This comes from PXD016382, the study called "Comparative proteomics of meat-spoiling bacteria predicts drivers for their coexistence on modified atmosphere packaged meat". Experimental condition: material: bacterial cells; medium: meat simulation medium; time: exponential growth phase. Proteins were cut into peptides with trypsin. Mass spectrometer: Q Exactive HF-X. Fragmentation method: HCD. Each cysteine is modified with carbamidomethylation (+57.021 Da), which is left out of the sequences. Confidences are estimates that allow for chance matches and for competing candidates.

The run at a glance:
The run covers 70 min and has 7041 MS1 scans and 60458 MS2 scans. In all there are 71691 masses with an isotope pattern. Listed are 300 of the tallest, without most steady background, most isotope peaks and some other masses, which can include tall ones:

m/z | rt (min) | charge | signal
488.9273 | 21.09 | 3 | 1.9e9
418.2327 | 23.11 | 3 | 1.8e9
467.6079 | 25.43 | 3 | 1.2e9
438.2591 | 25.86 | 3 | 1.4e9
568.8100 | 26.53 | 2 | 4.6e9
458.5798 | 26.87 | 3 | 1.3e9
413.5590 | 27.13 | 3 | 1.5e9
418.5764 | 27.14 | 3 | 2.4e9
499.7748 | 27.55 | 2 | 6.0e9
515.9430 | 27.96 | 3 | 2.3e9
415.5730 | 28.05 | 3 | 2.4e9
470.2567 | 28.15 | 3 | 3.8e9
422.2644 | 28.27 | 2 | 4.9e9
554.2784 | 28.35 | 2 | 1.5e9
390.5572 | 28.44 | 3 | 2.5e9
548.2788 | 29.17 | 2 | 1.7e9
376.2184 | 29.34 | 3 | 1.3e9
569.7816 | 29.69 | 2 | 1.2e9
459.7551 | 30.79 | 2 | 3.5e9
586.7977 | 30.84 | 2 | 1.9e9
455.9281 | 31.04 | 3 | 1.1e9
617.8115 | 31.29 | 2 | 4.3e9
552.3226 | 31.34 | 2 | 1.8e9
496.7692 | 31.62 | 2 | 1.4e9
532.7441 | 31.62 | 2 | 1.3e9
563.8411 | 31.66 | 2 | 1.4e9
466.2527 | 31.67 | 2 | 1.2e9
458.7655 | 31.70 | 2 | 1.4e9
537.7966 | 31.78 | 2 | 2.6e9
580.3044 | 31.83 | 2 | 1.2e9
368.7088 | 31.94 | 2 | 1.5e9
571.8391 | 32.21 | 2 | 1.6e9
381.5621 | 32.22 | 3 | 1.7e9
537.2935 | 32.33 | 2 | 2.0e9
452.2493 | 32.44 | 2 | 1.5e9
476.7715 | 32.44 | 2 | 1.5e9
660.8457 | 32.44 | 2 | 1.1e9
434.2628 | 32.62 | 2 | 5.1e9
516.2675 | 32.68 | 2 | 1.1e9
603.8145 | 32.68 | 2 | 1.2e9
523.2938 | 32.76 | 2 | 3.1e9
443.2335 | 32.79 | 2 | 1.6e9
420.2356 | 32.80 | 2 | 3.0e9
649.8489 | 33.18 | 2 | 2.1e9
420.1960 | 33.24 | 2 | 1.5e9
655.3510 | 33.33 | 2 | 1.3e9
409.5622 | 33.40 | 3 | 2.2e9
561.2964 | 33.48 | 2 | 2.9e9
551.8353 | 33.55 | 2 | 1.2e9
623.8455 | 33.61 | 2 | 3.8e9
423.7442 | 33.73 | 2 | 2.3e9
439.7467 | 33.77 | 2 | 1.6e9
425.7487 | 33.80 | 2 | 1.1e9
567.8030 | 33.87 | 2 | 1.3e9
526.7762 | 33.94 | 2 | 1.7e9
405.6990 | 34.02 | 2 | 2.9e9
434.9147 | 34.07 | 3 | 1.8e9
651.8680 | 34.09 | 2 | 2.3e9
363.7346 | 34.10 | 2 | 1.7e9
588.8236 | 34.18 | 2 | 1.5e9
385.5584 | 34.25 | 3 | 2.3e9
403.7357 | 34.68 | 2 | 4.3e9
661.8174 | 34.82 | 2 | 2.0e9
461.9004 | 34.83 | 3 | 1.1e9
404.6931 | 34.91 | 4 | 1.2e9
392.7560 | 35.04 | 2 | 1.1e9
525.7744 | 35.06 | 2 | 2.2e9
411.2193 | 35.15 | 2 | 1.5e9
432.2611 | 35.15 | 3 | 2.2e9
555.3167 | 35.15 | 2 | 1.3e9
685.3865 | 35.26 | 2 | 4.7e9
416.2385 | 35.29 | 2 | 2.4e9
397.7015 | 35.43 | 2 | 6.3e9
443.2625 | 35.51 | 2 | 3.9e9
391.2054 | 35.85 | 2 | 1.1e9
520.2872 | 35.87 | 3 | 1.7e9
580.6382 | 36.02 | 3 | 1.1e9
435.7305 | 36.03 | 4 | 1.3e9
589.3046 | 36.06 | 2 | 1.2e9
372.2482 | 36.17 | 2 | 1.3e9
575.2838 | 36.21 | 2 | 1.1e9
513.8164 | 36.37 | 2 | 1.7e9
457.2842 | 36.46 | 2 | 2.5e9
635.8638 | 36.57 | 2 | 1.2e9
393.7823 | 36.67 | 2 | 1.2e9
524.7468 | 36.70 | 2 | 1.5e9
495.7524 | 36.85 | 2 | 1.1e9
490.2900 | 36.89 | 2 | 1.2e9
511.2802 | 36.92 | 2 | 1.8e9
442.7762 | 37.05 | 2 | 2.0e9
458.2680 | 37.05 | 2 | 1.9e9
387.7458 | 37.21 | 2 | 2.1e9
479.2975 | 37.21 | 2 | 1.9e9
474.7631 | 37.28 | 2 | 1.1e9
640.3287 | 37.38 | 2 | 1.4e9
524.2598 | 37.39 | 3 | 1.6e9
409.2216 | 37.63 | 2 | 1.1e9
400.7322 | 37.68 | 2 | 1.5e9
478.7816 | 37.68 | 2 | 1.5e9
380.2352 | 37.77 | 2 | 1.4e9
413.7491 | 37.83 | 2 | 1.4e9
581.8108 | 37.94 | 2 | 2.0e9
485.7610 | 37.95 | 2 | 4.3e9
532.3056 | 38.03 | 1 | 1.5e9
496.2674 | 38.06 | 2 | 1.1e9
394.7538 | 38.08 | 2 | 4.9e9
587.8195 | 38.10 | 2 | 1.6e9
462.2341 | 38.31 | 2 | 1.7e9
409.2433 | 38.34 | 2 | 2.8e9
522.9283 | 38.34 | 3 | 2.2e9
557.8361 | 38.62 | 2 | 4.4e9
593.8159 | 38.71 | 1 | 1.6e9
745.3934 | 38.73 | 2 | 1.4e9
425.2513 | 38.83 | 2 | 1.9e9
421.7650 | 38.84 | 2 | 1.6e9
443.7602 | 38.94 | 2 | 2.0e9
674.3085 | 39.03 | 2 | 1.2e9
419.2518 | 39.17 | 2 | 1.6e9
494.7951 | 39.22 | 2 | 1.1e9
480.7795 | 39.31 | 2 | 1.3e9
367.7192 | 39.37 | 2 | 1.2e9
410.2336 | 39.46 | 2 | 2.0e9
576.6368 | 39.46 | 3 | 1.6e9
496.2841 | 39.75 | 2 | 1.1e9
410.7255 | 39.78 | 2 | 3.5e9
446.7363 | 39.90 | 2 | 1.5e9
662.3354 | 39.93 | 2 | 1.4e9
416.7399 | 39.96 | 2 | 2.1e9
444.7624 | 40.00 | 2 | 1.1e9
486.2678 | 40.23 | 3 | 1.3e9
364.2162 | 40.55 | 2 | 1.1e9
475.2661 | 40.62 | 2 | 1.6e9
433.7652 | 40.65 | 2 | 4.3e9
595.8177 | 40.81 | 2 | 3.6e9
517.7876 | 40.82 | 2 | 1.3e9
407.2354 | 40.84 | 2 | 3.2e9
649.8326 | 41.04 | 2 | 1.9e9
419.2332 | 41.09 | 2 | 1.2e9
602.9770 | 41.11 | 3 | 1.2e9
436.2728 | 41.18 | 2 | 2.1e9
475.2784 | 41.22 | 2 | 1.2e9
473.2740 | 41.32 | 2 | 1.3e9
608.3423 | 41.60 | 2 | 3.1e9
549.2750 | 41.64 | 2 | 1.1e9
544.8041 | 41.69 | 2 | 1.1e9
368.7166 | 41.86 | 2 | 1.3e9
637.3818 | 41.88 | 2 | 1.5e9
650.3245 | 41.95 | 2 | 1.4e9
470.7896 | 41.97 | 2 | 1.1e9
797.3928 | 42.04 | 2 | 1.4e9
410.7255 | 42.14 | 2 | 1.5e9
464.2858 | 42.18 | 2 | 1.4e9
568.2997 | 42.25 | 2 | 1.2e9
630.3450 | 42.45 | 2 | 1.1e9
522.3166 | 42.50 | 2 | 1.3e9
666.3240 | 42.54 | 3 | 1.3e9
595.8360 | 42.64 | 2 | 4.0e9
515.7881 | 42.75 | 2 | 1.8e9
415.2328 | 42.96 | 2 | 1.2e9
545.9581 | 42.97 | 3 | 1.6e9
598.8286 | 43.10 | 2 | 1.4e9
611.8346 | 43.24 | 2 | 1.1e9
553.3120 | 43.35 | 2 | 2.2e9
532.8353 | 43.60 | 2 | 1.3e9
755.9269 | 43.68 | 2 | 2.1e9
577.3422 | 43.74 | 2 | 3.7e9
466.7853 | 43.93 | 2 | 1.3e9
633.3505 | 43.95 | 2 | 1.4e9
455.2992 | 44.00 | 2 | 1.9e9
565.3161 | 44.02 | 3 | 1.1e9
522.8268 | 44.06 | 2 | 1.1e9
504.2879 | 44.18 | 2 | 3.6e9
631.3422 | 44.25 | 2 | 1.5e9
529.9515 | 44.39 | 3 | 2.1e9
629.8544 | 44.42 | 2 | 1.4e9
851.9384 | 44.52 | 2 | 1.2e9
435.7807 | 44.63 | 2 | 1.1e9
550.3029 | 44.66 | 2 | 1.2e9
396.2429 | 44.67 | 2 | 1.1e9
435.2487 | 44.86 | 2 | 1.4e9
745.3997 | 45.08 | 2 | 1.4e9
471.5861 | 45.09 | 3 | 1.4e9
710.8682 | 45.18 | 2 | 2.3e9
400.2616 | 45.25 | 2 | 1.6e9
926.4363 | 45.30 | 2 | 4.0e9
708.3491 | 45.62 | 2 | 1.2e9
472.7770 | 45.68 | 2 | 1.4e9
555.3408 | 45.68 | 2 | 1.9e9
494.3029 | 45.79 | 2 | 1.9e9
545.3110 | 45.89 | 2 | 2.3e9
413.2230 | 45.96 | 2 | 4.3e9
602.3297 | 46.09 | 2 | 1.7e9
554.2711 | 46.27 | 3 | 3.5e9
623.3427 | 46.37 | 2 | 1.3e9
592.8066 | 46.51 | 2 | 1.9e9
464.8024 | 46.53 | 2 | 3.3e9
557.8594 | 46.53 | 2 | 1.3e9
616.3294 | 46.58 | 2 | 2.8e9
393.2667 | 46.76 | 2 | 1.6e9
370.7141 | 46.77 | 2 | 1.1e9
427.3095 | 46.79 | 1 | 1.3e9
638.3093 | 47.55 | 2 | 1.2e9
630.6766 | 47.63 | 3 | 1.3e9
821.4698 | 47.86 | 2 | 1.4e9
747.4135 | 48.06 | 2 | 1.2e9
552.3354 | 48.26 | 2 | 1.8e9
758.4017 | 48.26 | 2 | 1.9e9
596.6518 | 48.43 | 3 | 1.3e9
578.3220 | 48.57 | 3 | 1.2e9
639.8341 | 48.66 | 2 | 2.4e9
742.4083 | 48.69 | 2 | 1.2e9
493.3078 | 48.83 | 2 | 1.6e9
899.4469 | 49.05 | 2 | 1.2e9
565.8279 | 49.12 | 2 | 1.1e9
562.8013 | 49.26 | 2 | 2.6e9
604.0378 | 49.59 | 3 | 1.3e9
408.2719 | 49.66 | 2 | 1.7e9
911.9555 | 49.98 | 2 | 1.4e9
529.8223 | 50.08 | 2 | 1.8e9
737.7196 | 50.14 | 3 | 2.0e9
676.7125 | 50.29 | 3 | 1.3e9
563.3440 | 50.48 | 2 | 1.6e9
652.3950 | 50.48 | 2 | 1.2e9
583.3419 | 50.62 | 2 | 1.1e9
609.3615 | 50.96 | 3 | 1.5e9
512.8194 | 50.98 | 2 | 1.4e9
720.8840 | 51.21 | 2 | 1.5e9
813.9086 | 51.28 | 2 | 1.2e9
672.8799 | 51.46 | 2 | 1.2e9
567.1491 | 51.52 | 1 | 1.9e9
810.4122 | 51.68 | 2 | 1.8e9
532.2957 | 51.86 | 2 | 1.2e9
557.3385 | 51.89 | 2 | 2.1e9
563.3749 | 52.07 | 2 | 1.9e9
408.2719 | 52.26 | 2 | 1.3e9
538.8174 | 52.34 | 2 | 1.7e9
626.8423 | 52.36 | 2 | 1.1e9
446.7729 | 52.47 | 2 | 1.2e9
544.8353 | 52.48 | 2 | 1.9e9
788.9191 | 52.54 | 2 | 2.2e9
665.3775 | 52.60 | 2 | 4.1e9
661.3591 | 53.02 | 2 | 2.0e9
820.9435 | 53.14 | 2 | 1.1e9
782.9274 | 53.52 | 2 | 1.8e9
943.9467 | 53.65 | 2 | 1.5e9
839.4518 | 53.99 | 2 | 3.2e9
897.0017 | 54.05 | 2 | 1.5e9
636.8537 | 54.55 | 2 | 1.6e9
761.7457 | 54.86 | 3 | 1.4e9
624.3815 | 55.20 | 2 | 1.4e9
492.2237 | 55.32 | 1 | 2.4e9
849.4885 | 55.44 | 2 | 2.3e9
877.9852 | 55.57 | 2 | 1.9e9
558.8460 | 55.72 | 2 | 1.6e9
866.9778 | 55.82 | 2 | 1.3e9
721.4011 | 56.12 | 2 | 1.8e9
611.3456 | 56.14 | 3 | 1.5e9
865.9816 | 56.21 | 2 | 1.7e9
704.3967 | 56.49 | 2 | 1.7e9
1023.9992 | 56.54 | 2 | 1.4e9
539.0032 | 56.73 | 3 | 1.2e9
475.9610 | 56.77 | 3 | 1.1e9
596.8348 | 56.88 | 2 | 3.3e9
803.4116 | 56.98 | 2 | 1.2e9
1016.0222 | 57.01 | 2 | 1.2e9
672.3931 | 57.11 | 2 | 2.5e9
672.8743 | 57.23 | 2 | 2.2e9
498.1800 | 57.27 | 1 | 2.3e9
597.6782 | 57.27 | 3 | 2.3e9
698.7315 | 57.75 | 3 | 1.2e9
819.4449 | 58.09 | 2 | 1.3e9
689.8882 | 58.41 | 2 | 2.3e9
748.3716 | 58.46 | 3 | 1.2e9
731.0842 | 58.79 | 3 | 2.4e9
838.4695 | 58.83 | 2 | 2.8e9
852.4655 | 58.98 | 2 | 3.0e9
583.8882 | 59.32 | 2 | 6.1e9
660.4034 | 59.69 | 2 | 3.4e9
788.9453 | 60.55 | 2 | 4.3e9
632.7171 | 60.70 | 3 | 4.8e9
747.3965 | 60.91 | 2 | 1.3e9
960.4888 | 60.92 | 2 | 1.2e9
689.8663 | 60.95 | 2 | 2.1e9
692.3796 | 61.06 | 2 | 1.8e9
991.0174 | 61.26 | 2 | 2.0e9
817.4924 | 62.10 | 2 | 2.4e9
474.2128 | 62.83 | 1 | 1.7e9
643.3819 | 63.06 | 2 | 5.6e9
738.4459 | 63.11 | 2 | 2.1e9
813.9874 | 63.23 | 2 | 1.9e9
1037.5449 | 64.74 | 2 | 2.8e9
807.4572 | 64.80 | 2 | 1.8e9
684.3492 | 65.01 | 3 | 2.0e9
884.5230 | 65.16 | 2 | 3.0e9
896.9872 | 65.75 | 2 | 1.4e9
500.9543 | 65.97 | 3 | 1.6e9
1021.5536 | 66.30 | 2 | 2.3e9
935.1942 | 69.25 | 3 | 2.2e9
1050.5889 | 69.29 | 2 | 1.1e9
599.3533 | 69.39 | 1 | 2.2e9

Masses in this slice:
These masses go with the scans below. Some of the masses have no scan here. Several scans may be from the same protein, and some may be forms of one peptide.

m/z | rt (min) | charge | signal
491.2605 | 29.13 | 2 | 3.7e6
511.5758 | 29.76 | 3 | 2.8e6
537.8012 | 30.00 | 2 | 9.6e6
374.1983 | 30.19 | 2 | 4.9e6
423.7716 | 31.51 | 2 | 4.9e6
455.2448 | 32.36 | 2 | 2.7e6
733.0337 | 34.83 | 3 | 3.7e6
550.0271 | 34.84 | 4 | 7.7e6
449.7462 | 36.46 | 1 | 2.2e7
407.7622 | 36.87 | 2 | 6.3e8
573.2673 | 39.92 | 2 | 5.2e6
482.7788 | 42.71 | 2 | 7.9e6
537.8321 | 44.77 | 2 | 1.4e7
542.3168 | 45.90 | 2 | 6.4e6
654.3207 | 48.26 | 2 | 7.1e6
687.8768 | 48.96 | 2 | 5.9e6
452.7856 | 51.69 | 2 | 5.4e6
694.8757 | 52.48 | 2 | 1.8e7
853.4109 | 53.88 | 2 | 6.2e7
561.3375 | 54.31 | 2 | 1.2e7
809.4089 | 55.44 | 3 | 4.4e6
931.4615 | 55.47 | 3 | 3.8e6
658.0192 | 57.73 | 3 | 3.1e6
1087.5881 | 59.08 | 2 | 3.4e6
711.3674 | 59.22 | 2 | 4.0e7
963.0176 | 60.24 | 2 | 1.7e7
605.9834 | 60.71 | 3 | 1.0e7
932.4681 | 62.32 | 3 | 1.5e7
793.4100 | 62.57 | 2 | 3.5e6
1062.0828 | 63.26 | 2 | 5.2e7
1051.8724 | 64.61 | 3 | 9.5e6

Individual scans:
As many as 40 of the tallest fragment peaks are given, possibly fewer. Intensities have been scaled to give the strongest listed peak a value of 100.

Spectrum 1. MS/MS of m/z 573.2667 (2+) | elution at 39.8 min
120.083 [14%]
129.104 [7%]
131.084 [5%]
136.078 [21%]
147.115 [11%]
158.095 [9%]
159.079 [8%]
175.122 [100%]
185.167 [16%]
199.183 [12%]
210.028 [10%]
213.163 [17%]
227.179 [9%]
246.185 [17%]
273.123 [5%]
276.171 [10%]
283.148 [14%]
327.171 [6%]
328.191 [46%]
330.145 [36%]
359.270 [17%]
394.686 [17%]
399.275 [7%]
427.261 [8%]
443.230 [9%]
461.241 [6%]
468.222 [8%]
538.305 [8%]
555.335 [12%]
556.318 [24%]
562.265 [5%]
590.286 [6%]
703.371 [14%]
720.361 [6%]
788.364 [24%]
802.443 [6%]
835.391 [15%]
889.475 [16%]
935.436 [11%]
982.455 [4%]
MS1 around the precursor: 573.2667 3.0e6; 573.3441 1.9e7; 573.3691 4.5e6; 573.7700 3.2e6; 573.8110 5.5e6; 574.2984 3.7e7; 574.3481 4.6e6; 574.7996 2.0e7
Assigned peaks: immonium F 120.083, immonium Y 136.078, y1-NH3 158.095, y1 175.122, a2 283.148, y6 720.361, y7 835.391, y8 982.455
Match: YFDSLSEER, probability 0.99

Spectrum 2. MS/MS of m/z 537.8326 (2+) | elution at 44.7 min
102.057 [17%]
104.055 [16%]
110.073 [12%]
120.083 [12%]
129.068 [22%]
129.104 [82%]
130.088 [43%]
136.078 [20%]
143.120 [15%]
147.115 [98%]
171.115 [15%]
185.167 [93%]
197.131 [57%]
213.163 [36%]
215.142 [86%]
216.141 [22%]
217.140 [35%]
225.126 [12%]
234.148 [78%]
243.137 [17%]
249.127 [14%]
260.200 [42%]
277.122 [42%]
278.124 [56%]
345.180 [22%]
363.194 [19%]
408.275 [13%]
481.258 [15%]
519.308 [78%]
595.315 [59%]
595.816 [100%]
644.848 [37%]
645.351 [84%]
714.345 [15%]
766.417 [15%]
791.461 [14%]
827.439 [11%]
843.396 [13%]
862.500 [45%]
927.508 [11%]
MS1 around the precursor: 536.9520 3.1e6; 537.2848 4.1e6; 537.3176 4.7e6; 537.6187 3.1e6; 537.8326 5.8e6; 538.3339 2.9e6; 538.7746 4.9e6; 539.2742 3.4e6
Assigned peaks: y1-H2O 129.104, y1-NH3 130.088, y1 147.115, a2 185.167, b2 213.163, y2 260.200, y7 791.461, y8 862.500
Match: VLATDTITLK, probability 0.90

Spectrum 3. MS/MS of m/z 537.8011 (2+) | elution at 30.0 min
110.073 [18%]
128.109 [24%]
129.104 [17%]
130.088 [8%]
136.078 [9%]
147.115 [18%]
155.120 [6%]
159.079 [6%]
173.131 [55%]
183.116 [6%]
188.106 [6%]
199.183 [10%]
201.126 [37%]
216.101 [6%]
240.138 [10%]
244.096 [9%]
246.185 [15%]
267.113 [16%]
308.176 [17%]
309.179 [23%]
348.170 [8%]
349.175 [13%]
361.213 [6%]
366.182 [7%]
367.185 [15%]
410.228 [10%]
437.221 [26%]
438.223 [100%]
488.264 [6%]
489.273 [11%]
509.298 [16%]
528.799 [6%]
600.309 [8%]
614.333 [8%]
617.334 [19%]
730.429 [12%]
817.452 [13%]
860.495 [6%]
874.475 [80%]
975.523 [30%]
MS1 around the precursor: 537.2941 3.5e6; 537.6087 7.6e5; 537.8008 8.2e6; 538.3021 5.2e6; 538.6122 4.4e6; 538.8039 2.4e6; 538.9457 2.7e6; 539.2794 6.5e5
Assigned peaks: y1-H2O 129.104, y1-NH3 130.088, y1 147.115, int(TG) 159.079, a2 173.131, b2-H2O 183.116, b2 201.126, int(QD-CO) 216.101, b3-H2O 240.138, int(QD) 244.096, y2 246.185, y3 361.213, y9^2 488.264, y4 489.273, precursor-H2O^2 528.799, y5-NH3 600.309, y5 617.334, y7 817.452, y8 874.475, y9 975.523
Match: VTGSIQQDVK, probability 0.99

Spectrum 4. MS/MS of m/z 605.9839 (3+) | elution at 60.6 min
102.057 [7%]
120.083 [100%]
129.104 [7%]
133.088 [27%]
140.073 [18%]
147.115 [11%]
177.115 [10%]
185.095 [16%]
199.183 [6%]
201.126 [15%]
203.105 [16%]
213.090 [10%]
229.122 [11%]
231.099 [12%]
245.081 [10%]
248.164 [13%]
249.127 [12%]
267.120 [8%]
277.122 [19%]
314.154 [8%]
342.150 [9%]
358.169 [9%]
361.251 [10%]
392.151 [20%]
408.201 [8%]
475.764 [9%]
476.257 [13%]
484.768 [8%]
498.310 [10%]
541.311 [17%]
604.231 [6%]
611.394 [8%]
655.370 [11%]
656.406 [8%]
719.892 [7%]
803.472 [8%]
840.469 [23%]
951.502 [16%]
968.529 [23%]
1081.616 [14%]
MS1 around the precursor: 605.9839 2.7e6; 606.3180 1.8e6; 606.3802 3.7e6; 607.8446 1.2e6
Assigned peaks: a1 102.057, immonium F 120.083, y1-H2O 129.104, y1 147.115, int(DI-CO) 201.126, a2 203.105, b2-H2O 213.090, int(DI) 229.122, b2 231.099, int(ED) 245.081, y2 248.164, int(TF) 249.127, int(FE) 277.122, int(EDI) 358.169, y3 361.251, int(FED) 392.151, y8-H2O^2 475.764, y8-NH3^2 476.257, y8^2 484.768, y4 498.310, y9^2 541.311, b5-H2O 604.231, y5 611.394, y11^2 655.370, y12^2 719.892, y7 840.469, y8-NH3 951.502, y8 968.529, y9 1081.616
Match: ETFEDIIQNDLHLTK, probability 0.99

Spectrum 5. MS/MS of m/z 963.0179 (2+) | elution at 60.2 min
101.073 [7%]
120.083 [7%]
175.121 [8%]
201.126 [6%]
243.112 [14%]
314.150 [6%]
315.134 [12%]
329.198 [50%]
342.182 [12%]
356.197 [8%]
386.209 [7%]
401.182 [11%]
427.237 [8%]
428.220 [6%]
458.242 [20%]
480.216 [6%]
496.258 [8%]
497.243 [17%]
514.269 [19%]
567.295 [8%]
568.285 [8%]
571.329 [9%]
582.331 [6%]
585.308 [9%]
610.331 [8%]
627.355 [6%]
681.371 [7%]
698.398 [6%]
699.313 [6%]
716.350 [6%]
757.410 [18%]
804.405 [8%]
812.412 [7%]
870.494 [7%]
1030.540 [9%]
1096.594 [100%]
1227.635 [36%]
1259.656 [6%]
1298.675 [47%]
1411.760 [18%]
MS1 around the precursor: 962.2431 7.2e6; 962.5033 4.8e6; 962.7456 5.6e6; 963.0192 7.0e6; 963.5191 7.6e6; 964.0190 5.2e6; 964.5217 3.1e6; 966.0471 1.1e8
Assigned peaks: immonium Q 101.073, y1 175.121, b2 201.126, int(NQ) 243.112, int(ANQ) 314.150, y3 329.198, int(NQL) 356.197, b4 386.209, int(SANQ) 401.182, int(ANQL) 427.237, y4 458.242, b5-H2O 496.258, b5-NH3 497.243, b5 514.269, y5 571.329, b6-NH3 610.331, b6 627.355, b7-NH3 681.371, b7 698.398, y6 757.410, b8-NH3 812.412, y7 870.494, y9 1096.594, y10 1227.635, y11 1298.675, y12 1411.760
Match: ISANQLAMPEIWIEPGR, probability 0.99

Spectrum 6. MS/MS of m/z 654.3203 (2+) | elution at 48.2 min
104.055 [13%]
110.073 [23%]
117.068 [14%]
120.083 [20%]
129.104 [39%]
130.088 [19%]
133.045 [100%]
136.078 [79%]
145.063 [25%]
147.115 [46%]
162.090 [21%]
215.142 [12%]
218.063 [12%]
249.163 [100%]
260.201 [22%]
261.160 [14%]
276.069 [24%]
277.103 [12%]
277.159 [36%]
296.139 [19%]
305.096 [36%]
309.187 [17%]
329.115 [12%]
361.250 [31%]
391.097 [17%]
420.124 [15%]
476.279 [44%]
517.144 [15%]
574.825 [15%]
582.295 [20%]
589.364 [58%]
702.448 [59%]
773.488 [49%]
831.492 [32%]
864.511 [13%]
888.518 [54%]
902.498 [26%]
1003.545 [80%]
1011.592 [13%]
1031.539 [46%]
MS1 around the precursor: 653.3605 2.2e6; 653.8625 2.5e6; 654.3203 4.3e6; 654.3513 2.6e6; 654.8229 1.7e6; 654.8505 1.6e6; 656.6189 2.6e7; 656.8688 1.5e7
Assigned peaks: a2 117.068, y1-H2O 129.104, y1-NH3 130.088, immonium C(cam) 133.045, b2 145.063, y1 147.115, int(TI) 215.142, int(GC) 218.063, y2 260.201, int(CD) 276.069, a3 277.103, b3 305.096, y3 361.250, int(CDD) 391.097, b4 420.124, y4 476.279, b5-H2O 517.144, y10^2 582.295, y5 589.364, y6 702.448, y7 773.488, y8 888.518, y9 1003.545
Match: SGCDDALLDTIK, probability 0.99

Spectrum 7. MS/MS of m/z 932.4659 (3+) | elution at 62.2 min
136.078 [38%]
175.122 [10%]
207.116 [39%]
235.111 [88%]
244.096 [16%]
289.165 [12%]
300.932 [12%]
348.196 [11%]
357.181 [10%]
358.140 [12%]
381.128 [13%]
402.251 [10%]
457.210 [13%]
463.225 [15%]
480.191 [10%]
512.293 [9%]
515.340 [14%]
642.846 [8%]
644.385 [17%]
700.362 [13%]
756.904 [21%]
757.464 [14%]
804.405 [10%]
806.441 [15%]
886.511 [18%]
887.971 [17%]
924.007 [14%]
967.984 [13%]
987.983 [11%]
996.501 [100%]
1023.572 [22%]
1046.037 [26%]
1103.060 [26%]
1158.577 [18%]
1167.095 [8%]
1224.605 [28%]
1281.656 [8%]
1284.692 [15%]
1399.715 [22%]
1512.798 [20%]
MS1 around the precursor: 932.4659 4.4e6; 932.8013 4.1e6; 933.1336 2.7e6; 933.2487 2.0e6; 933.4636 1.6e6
Assigned peaks: immonium Y 136.078, y1 175.122, a2 207.116, b2 235.111, int(DQ) 244.096, y2 289.165, b3 348.196, int(IDQ) 357.181, int(DQN) 358.140, int(GCY) 381.128, y3 402.251, int(DQNV) 457.210, b4 463.225, y8^2 512.293, y4 515.340, y10^2 642.846, y5 644.385, y11^2 700.362, y12^2 756.904, y6 757.464, b7 804.405, y13^2 806.441, y7 886.511, y14^2 887.971, y15^2 967.984, y16-NH3^2 987.983, y16^2 996.501, y8 1023.572, y17^2 1046.037, y18^2 1103.060, y19-NH3^2 1158.577, y19^2 1167.095, y20^2 1224.605, y10 1284.692, y11 1399.715, y12 1512.798
Match: YAIDQNVGCYVIDNFHEIELLNR, probability 0.99

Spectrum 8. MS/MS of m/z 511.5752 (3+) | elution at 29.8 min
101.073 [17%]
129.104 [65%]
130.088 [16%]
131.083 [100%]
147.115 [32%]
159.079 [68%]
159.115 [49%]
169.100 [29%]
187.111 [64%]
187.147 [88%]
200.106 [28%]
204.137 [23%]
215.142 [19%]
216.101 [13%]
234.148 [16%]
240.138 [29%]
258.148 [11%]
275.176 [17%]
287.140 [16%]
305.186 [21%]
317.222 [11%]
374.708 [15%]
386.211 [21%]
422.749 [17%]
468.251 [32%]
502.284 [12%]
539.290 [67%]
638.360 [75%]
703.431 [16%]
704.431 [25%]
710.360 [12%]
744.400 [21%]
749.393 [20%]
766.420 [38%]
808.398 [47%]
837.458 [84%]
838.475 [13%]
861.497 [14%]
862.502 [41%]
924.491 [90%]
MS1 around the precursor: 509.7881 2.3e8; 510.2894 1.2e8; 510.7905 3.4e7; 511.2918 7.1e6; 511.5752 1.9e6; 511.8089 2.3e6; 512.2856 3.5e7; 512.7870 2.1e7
Assigned peaks: y1-NH3 130.088, y1 147.115
Match: KTATESSSNDFSMK, probability 0.60; else something unlisted, probability 0.40

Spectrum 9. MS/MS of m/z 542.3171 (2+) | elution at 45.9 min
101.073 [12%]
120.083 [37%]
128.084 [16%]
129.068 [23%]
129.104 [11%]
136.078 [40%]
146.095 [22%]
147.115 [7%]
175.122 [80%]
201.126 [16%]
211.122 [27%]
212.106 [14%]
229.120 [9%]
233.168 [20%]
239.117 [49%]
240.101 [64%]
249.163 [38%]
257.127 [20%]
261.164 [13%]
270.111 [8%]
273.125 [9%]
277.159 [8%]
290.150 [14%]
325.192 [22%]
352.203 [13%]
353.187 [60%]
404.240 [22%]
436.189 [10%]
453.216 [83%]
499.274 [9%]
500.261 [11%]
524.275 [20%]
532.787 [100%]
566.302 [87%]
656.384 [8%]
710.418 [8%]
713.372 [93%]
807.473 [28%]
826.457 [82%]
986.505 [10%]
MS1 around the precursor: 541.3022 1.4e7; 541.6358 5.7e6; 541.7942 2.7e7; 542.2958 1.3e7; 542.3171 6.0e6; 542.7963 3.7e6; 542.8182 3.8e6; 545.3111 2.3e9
Assigned peaks: y1-H2O 129.104, immonium Y 136.078, y1 147.115, a2 249.163, b2 277.159, y7^2 404.240, y6 710.418, y7 807.473
Match: IYPTSYLVK, probability 0.90

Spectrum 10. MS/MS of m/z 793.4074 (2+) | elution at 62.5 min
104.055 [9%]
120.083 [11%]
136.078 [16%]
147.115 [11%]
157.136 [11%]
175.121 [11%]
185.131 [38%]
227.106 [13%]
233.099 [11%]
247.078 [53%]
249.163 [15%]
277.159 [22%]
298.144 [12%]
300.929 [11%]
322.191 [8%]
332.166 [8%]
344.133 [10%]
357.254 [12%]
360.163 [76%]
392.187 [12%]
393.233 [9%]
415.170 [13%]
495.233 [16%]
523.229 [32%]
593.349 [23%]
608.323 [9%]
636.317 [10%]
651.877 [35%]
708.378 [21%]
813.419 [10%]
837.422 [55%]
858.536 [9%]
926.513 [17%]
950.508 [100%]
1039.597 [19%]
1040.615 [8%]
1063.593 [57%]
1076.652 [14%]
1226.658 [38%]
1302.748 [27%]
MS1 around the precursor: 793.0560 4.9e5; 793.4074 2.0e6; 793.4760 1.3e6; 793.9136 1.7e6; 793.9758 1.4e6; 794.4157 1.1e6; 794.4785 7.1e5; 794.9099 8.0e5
Assigned peaks: immonium M 104.055, immonium F 120.083, immonium Y 136.078, y1 175.121, b2 247.078, int(IY-CO) 249.163, int(IY) 277.159, y2 322.191, a3 332.166, b3 360.163, int(DIY) 392.187, y3 393.233, a4 495.233, b4 523.229, y5 593.349, a5 608.323, b5 636.317, y6 708.378, y7 837.422, y8 950.508, y9 1063.593, y10 1226.658
Match: MDIYIIEDSIAFR, probability 0.90
Looks chimeric with: ALVPEAFSISLTPLK, 2+, precursor 793.48. Ions: y1 147.115, b2 185.131, y3 357.254, y8 858.536, y10 1076.652, y12 1302.748

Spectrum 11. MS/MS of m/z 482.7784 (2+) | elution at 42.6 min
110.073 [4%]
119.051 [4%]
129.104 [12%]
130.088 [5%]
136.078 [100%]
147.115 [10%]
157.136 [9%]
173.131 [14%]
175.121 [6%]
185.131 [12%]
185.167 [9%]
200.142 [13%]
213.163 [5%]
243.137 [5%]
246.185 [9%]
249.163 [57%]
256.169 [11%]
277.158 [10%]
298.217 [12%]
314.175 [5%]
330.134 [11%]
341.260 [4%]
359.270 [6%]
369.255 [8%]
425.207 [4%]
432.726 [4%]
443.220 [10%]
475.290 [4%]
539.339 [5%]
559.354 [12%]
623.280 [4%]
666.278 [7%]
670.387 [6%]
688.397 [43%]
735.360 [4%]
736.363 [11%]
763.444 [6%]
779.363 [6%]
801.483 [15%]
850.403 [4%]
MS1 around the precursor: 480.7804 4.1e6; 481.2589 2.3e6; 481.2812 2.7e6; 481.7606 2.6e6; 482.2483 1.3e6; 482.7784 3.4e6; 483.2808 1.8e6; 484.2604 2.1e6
Assigned peaks: y1-H2O 129.104, y1-NH3 130.088, immonium Y 136.078, y1 147.115, int(LV-CO) 185.167, int(LV) 213.163, int(LE) 243.137, y2 246.185, a2 249.163, b2 277.158, int(LEA) 314.175, int(EAE) 330.134, y3-H2O 341.260, y3 359.270, int(LEAE) 443.220, y5 559.354, y6-H2O 670.387, y6 688.397, y7 801.483
Match: YLEAELVK, probability 0.99

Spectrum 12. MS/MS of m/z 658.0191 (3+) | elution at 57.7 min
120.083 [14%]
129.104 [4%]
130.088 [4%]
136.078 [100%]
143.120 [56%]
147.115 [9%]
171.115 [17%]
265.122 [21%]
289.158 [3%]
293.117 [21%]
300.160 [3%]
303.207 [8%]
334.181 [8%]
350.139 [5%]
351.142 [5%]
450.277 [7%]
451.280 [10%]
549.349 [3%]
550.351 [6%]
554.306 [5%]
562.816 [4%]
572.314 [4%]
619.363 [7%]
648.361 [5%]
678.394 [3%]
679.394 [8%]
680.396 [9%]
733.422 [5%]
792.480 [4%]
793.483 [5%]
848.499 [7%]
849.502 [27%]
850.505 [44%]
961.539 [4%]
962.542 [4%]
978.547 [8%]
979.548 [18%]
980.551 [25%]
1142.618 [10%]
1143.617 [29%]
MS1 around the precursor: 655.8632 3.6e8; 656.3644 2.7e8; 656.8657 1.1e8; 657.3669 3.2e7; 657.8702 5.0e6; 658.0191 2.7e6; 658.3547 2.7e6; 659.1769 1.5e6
Against scan 4, this peptide measures about 156.11 Da heavier. Shifted by that mass, divided by the ion's charge: that scan's y8^2 to 562.816 (y9^2 here), y9^2 to 619.363 (y10^2 here), y11^2 to 733.422 (y12^2 here).
Assigned peaks: immonium F 120.083, y9-NH3^2 554.306, y9^2 562.816, y10^2 619.363, y12^2 733.422, y8-H2O 978.547, y8-NH3 979.548
Match: ETFEDIIQNDLHLTKR, probability 0.60; else something unlisted, probability 0.40

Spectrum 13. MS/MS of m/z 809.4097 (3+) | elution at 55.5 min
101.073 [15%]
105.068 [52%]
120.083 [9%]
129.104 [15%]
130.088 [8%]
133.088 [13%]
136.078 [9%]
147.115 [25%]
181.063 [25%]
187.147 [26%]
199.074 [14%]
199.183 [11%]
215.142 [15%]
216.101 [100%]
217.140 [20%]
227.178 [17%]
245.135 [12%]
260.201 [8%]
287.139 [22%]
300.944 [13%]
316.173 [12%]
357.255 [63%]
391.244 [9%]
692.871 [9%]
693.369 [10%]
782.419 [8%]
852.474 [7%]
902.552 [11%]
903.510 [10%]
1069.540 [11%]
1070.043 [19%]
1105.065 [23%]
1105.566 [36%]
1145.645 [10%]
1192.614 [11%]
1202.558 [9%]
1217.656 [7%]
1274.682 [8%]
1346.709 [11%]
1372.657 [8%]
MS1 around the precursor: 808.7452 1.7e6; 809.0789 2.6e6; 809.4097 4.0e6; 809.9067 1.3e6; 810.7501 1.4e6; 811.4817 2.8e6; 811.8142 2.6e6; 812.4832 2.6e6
Assigned peaks: immonium Q 101.073, immonium F 120.083, y1-H2O 129.104, y1-NH3 130.088, y1 147.115, b2-NH3 199.074, int(LI-CO) 199.183, b2 216.101, int(ML-CO) 217.140, int(LI) 227.178, int(ML) 245.135, y2 260.201, b3 287.139, y3 357.255, y14^2 852.474, y18^2 1069.540, y18^2 M+1 1070.043, y19^2 1105.065, y19^2 M+1 1105.566, y11 1346.709
Match: SQASDMTMLIEFDKNEQVPIK picked at isotope +2, probability 0.90

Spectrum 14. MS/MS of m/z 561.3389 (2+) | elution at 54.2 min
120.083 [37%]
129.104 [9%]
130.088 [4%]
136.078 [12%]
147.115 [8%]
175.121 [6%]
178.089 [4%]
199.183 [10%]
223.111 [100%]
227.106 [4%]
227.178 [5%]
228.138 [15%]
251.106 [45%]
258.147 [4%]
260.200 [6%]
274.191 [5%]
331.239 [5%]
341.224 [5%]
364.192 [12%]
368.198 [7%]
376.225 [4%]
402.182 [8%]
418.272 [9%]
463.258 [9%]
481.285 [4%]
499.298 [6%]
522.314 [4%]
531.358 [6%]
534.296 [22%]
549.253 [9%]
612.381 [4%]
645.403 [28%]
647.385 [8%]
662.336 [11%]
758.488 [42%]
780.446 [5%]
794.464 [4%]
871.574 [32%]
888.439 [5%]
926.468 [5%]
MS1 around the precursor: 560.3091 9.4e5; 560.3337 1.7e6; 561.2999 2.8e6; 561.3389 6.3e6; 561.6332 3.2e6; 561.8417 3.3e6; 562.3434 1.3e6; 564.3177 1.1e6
Assigned peaks: y1-H2O 129.104, y1-NH3 130.088, immonium Y 136.078, y1 147.115, int(II-CO) 199.183, a2 223.111, int(II) 227.178, int(IN) 228.138, b2 251.106, y2 260.200, y3 331.239, int(IIN) 341.224, b3 364.192, y4 418.272, y5 531.358, y6 645.403, y7 758.488, y8 871.574
Match: SYIINLSAIK, probability 0.99

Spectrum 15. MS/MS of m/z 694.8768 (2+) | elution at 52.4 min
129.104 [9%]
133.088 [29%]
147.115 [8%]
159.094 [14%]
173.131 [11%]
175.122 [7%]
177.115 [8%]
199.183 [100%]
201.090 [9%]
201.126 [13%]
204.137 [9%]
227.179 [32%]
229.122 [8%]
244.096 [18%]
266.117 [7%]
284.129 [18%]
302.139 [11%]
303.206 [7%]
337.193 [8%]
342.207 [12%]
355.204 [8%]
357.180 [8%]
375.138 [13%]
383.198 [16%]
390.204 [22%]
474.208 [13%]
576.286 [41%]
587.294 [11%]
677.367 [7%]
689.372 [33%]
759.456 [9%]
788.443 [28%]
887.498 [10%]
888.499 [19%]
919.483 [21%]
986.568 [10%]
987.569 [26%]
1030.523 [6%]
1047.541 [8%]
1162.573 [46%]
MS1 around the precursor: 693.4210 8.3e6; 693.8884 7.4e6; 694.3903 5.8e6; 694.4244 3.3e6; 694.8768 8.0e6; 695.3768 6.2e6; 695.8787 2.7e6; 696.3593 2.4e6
Assigned peaks: y1-H2O 129.104, y1 147.115, immonium W 159.094, a2 199.183, int(ID-CO) 201.126, b2 227.179, int(ID) 229.122, int(DQ) 244.096, b3 342.207, int(IDQ) 357.180, int(DQM) 375.138, y3 390.204, int(DQMV) 474.208, y4 576.286, y5 689.372, y6 788.443, y7 919.483, y8-NH3 1030.523, y8 1047.541, y9 1162.573
Match: IIDQMVIWNEK, probability 0.99

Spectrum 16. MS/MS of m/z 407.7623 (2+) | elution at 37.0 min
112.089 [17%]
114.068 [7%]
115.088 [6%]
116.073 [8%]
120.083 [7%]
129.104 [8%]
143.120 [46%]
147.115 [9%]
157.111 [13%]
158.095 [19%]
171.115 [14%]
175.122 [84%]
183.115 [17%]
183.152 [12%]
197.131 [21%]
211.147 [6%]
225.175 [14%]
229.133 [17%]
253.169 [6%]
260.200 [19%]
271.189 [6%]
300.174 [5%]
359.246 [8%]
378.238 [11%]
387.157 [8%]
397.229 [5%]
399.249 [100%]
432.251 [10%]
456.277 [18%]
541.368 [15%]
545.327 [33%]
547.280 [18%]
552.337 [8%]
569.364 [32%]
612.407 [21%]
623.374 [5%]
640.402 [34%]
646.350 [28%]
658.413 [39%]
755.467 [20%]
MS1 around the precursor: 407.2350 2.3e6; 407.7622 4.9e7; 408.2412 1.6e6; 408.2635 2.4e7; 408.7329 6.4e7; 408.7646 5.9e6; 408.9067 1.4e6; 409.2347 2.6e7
Assigned peaks: none made
Match: unidentified

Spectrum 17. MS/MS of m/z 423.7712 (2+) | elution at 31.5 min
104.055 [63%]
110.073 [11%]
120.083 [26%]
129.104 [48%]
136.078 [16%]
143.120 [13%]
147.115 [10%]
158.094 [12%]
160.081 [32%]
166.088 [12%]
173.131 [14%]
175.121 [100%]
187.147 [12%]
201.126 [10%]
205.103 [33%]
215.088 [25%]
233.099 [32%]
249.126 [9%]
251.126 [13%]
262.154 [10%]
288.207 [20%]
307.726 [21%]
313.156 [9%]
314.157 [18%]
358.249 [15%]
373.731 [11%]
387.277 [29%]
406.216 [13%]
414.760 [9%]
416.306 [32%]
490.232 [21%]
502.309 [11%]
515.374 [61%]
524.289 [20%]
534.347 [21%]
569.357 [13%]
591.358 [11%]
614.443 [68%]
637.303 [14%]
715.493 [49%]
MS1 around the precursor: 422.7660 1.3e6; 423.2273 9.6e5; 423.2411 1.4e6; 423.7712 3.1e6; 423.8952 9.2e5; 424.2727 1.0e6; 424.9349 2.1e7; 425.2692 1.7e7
Assigned peaks: immonium M 104.055, y1-NH3 158.094, int(TV-CO) 173.131, y1 175.121, int(TV) 201.126, a2 205.103, b2-H2O 215.088, b2 233.099, y5^2 307.726, b3-H2O 314.157, y6^2 358.249, y3 416.306, y4 515.374, y5 614.443, y6 715.493
Match: MTVVIKR, probability 0.99

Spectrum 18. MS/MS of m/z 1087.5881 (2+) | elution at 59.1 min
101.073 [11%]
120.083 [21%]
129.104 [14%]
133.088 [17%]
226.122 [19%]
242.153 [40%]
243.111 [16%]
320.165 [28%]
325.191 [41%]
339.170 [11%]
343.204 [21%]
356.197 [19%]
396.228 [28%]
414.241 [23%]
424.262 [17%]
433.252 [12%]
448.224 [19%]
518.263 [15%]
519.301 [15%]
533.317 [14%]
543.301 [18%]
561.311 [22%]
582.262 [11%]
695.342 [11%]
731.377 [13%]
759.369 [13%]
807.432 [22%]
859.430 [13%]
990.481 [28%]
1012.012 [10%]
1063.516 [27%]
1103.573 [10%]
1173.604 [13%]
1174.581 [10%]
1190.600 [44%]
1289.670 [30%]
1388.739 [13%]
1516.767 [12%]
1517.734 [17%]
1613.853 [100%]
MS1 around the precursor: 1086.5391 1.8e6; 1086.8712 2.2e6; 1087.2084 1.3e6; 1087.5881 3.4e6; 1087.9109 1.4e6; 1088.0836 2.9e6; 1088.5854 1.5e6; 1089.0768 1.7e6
Assigned peaks: immonium Q 101.073, immonium F 120.083, y1-H2O 129.104, int(PQ) 226.122, b2 242.153, int(QN) 243.111, int(TAF) 320.165, b3-H2O 325.191, b3 343.204, b4-H2O 396.228, b4 414.241, int(PQVV) 424.262, int(QTAF) 448.224, y4 518.263, a5 533.317, b5-H2O 543.301, b5 561.311, y6 731.377, y14^2 807.432, y8 990.481, y9 1103.573, y10 1190.600, y11 1289.670, y12 1388.739, y14 1613.853
Match: IQTAFPQVVSIMQNVNQEK, probability 0.99

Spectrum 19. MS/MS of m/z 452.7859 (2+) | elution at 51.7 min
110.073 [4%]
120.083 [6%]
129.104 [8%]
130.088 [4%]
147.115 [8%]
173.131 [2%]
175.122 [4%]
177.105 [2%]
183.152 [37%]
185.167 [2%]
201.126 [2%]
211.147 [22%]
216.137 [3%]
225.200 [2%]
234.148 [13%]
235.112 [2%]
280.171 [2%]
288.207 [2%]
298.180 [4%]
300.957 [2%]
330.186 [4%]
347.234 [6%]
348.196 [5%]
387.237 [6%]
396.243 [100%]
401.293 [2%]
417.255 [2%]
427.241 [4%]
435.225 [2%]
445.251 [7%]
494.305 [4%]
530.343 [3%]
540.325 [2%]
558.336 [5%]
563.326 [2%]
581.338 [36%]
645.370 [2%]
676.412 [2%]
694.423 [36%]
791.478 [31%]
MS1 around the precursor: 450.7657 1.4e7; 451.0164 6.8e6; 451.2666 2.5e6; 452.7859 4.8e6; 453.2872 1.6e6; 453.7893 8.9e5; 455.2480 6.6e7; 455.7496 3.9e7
Assigned peaks: immonium F 120.083, y1-H2O 129.104, y1-NH3 130.088, y1 147.115, int(LS-CO) 173.131, a2 183.152, int(LS) 201.126, b2 211.147, y2-H2O 216.137, y2 234.148, int(SF) 235.112, int(PLS-H2O) 280.171, int(PLS) 298.180, int(LSF-H2O) 330.186, y3 347.234, int(LSF) 348.196, y7-H2O^2 387.237, y7^2 396.243, int(PLSF) 445.251, y4 494.305, a5 530.343, b5-H2O 540.325, b5 558.336, y5-H2O 563.326, y5 581.338, int(PLSFIS) 645.370, y6-H2O 676.412, y6 694.423, y7 791.478
Match: LPLSFISK, probability 0.99

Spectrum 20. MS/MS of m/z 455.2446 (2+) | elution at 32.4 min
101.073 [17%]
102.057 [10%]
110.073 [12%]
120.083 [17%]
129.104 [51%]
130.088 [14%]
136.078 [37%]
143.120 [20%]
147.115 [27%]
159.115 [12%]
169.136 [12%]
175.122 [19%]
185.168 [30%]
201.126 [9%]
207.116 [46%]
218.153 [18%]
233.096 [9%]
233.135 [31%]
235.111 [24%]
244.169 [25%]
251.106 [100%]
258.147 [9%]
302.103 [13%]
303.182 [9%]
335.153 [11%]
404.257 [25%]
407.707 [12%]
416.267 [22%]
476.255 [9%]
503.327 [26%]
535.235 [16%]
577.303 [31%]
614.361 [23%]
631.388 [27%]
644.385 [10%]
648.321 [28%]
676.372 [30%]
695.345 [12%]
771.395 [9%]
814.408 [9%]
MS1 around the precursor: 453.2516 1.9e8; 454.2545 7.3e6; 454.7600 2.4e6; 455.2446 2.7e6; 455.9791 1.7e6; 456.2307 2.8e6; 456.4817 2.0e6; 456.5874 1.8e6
Assigned peaks: immonium Q 101.073, y1-H2O 129.104, y1-NH3 130.088, immonium Y 136.078, y1 147.115, y2-NH3 201.126, y2 218.153, a2 251.106, int(SVA) 258.147, y4 404.257, y5 503.327, y6-NH3 614.361, y6 631.388
Match: DYQVSVAK, probability 0.99

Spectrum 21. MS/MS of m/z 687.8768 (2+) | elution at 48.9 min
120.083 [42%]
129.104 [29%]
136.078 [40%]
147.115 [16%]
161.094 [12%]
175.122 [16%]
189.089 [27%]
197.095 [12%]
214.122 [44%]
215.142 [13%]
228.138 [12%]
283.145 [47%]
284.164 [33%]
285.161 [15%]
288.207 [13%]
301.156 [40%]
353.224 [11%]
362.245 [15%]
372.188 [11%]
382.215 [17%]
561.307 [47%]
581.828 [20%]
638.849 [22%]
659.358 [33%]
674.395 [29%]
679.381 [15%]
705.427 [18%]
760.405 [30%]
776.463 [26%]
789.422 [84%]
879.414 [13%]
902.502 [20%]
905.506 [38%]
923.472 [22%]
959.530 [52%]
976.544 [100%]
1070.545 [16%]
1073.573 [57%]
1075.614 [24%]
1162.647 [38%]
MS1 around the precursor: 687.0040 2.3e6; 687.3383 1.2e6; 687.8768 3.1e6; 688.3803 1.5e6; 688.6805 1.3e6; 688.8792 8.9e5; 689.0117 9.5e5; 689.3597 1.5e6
Assigned peaks: a2 161.094, y1 175.122, b2 189.089, b3-H2O 284.164, int(ING) 285.161, y2 288.207, y5 561.307, y6 674.395, y7 789.422, y8 902.502, y9 959.530, y10 1073.573
Match: STINGIDIGSEIR, probability 0.99

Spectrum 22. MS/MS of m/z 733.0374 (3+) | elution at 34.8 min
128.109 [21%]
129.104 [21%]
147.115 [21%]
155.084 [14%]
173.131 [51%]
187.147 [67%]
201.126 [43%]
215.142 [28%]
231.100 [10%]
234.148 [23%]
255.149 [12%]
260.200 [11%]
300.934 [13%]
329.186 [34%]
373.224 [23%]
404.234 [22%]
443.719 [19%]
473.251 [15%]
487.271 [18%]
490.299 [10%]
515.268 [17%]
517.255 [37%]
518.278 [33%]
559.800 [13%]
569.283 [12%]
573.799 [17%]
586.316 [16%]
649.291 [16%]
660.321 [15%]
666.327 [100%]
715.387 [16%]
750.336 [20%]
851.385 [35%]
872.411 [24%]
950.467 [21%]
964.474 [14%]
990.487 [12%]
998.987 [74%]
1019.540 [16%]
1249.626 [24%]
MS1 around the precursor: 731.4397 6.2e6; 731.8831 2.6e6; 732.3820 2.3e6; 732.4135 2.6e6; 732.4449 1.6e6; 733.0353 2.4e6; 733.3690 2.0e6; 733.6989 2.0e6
Assigned peaks: y1-H2O 129.104, y1 147.115, a2 173.131, b2 201.126, y2 234.148, y6 649.291, y19^3 666.327, y7 750.336, y8 851.385, y16^2 872.411, y18^2 950.467, y9 964.474, y19^2 998.987
Match: VTPGVGAHTHEFITTGQDDSK, probability 0.90

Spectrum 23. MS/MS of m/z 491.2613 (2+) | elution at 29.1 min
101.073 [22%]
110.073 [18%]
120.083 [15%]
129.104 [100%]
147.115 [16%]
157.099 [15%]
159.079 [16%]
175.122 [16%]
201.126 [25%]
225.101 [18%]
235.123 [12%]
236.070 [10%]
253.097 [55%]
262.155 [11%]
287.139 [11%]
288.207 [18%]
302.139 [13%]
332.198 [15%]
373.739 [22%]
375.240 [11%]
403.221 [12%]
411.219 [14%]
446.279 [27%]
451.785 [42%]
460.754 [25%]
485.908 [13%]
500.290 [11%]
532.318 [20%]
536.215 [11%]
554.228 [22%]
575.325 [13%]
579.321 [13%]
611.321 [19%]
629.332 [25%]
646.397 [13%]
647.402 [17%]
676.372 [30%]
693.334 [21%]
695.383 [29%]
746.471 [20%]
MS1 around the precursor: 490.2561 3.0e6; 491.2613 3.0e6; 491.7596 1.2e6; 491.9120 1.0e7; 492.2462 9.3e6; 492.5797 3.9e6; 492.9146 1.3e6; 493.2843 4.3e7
Assigned peaks: immonium Q 101.073, y1-H2O 129.104, y1 147.115, b2 159.079, b3 287.139, y3 332.198, y7-H2O^2 403.221, y5 532.318, y6 695.383
Match: TGQYSLGQK, probability 0.90

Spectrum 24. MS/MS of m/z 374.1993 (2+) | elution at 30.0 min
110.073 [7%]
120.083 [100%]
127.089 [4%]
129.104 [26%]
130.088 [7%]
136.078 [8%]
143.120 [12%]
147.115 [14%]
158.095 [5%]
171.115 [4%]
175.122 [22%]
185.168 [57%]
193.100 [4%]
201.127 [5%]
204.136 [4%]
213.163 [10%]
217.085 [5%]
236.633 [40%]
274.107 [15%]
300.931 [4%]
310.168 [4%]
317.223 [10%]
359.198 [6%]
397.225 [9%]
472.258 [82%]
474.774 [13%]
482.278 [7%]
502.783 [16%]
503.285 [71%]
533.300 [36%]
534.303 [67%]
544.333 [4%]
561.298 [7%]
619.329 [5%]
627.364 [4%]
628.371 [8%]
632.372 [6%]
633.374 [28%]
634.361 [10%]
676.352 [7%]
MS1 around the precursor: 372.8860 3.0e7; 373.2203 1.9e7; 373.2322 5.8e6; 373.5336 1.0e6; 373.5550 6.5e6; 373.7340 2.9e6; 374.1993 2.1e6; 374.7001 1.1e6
Assigned peaks: immonium F 120.083, y1-NH3 158.095, y1 175.122, y4^2 236.633, y5^2 310.168, y4 472.258, y5 619.329, y6 676.352
Match: AGFPAER, probability 0.98

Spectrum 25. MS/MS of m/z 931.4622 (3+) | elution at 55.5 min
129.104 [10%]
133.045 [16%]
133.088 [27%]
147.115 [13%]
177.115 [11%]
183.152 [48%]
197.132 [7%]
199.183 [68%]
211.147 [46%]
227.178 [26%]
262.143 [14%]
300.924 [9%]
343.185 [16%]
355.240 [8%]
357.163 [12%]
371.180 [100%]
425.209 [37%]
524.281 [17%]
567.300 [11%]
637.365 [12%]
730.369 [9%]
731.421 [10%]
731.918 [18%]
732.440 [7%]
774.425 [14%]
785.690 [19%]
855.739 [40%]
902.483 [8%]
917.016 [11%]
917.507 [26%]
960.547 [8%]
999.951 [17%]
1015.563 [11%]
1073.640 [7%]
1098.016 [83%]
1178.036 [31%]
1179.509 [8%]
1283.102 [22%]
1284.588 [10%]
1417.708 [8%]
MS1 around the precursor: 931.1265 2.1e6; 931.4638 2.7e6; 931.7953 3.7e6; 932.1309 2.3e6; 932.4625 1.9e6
Assigned peaks: y1-H2O 129.104, immonium C(cam) 133.045, y1 147.115, int(IP-CO) 183.152, int(PV) 197.132, a2 199.183, int(IP) 211.147, b2 227.178, y2 262.143, int(CPV) 357.163, int(PLC) 371.180, y3 425.209, y4 524.281, int(PLCPV) 567.300, y5 637.365, int(PLCPVY) 730.369, y6 774.425, y21^3 855.739, y7 902.483, y16^2 999.951, y8 1015.563, y18^2 1098.016, y19^2 1178.036, y21^2 1283.102, y12 1417.708
Match: IIPLCPVYEECGGCQLQHLVYDK picked at isotope +1, probability 0.99

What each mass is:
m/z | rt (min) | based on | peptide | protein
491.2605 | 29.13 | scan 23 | TGQYSLGQK | Putative RNA methyltransferase (YfjO) (A0A2X0QC70)
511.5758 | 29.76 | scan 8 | KTATESSSNDFSMK (uncertain) | Lipoprotein (A0A1D2K100), if the peptide is right
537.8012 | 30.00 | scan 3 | VTGSIQQDVK | Lipoprotein (A0A1D2K100)
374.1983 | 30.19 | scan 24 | AGFPAER | lysA
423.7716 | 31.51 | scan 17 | MTVVIKR | Putative RNA methyltransferase (YfjO) (A0A2X0QC70)
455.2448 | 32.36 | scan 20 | DYQVSVAK | Lipoprotein (A0A1D2K100)
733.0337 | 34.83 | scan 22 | VTPGVGAHTHEFITTGQDDSK | lysA
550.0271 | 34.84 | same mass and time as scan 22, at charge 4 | VTPGVGAHTHEFITTGQDDSK | lysA
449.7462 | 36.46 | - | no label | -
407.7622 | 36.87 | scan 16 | no label | -
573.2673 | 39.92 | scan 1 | YFDSLSEER | Lipoprotein (A0A1D2K100)
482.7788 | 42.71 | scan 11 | YLEAELVK | Putative RNA methyltransferase (YfjO) (A0A2X0QC70)
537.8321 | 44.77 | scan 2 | VLATDTITLK | lysA
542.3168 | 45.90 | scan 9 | IYPTSYLVK | DNA-binding response regulator (A0A1D2KXN5)
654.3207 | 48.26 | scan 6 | SGCDDALLDTIK | Putative RNA methyltransferase (YfjO) (A0A2X0QC70)
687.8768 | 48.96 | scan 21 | STINGIDIGSEIR | DNA-binding response regulator (A0A1D2KXN5)
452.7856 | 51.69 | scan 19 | LPLSFISK | Lipoprotein (A0A1D2K100)
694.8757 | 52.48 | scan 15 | IIDQMVIWNEK | lysA
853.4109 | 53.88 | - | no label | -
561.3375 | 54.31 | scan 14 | SYIINLSAIK | DNA-binding response regulator (A0A1D2KXN5)
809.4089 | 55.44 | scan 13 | SQASDMTMLIEFDKNEQVPIK picked at isotope +2 | Lipoprotein (A0A1D2K100)
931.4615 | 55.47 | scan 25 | IIPLCPVYEECGGCQLQHLVYDK picked at isotope +1 | Putative RNA methyltransferase (YfjO) (A0A2X0QC70)
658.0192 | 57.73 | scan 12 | ETFEDIIQNDLHLTKR (uncertain) | lysA, if the peptide is right
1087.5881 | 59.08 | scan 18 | IQTAFPQVVSIMQNVNQEK | Putative RNA methyltransferase (YfjO) (A0A2X0QC70)
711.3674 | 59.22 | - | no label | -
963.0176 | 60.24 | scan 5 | ISANQLAMPEIWIEPGR | lysA
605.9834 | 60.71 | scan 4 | ETFEDIIQNDLHLTK | lysA
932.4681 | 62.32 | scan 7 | YAIDQNVGCYVIDNFHEIELLNR | lysA
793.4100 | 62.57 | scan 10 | MDIYIIEDSIAFR | DNA-binding response regulator (A0A1D2KXN5)
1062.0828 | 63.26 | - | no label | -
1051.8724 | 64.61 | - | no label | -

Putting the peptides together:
- Scans 1, 3, 13, 19 and 20: 5 peptides of Lipoprotein (CNY62_07430, A0A1D2K100). These scans cover residues 75-84, 101-108, 169-185 and 248-268 of its 372 residues. Scan 8 may belong here too.
- Scans 2, 4, 5, 7, 15, 22 and 24: 7 peptides of Diaminopimelate decarboxylase (lysA, A0A1D2KJ48). These scans cover residues 98-104, 119-141, 156-176, 193-202, 225-235, 277-293 and 421-435 of its 436 residues. Scan 12 may belong here too.
- Scans 6, 11, 17, 18, 23 and 25: 6 peptides of Putative RNA methyltransferase (YfjO) (BTBSAS_10189, A0A2X0QC70). These scans cover residues 7-22, 60-67, 76-98, 239-257 and 395-406 of its 461 residues.
- Scans 9, 10, 14 and 21: 4 peptides of DNA-binding response regulator (CNY62_09160, A0A1D2KXN5). These scans cover residues 1-13, 62-74, 100-108 and 202-211 of its 248 residues.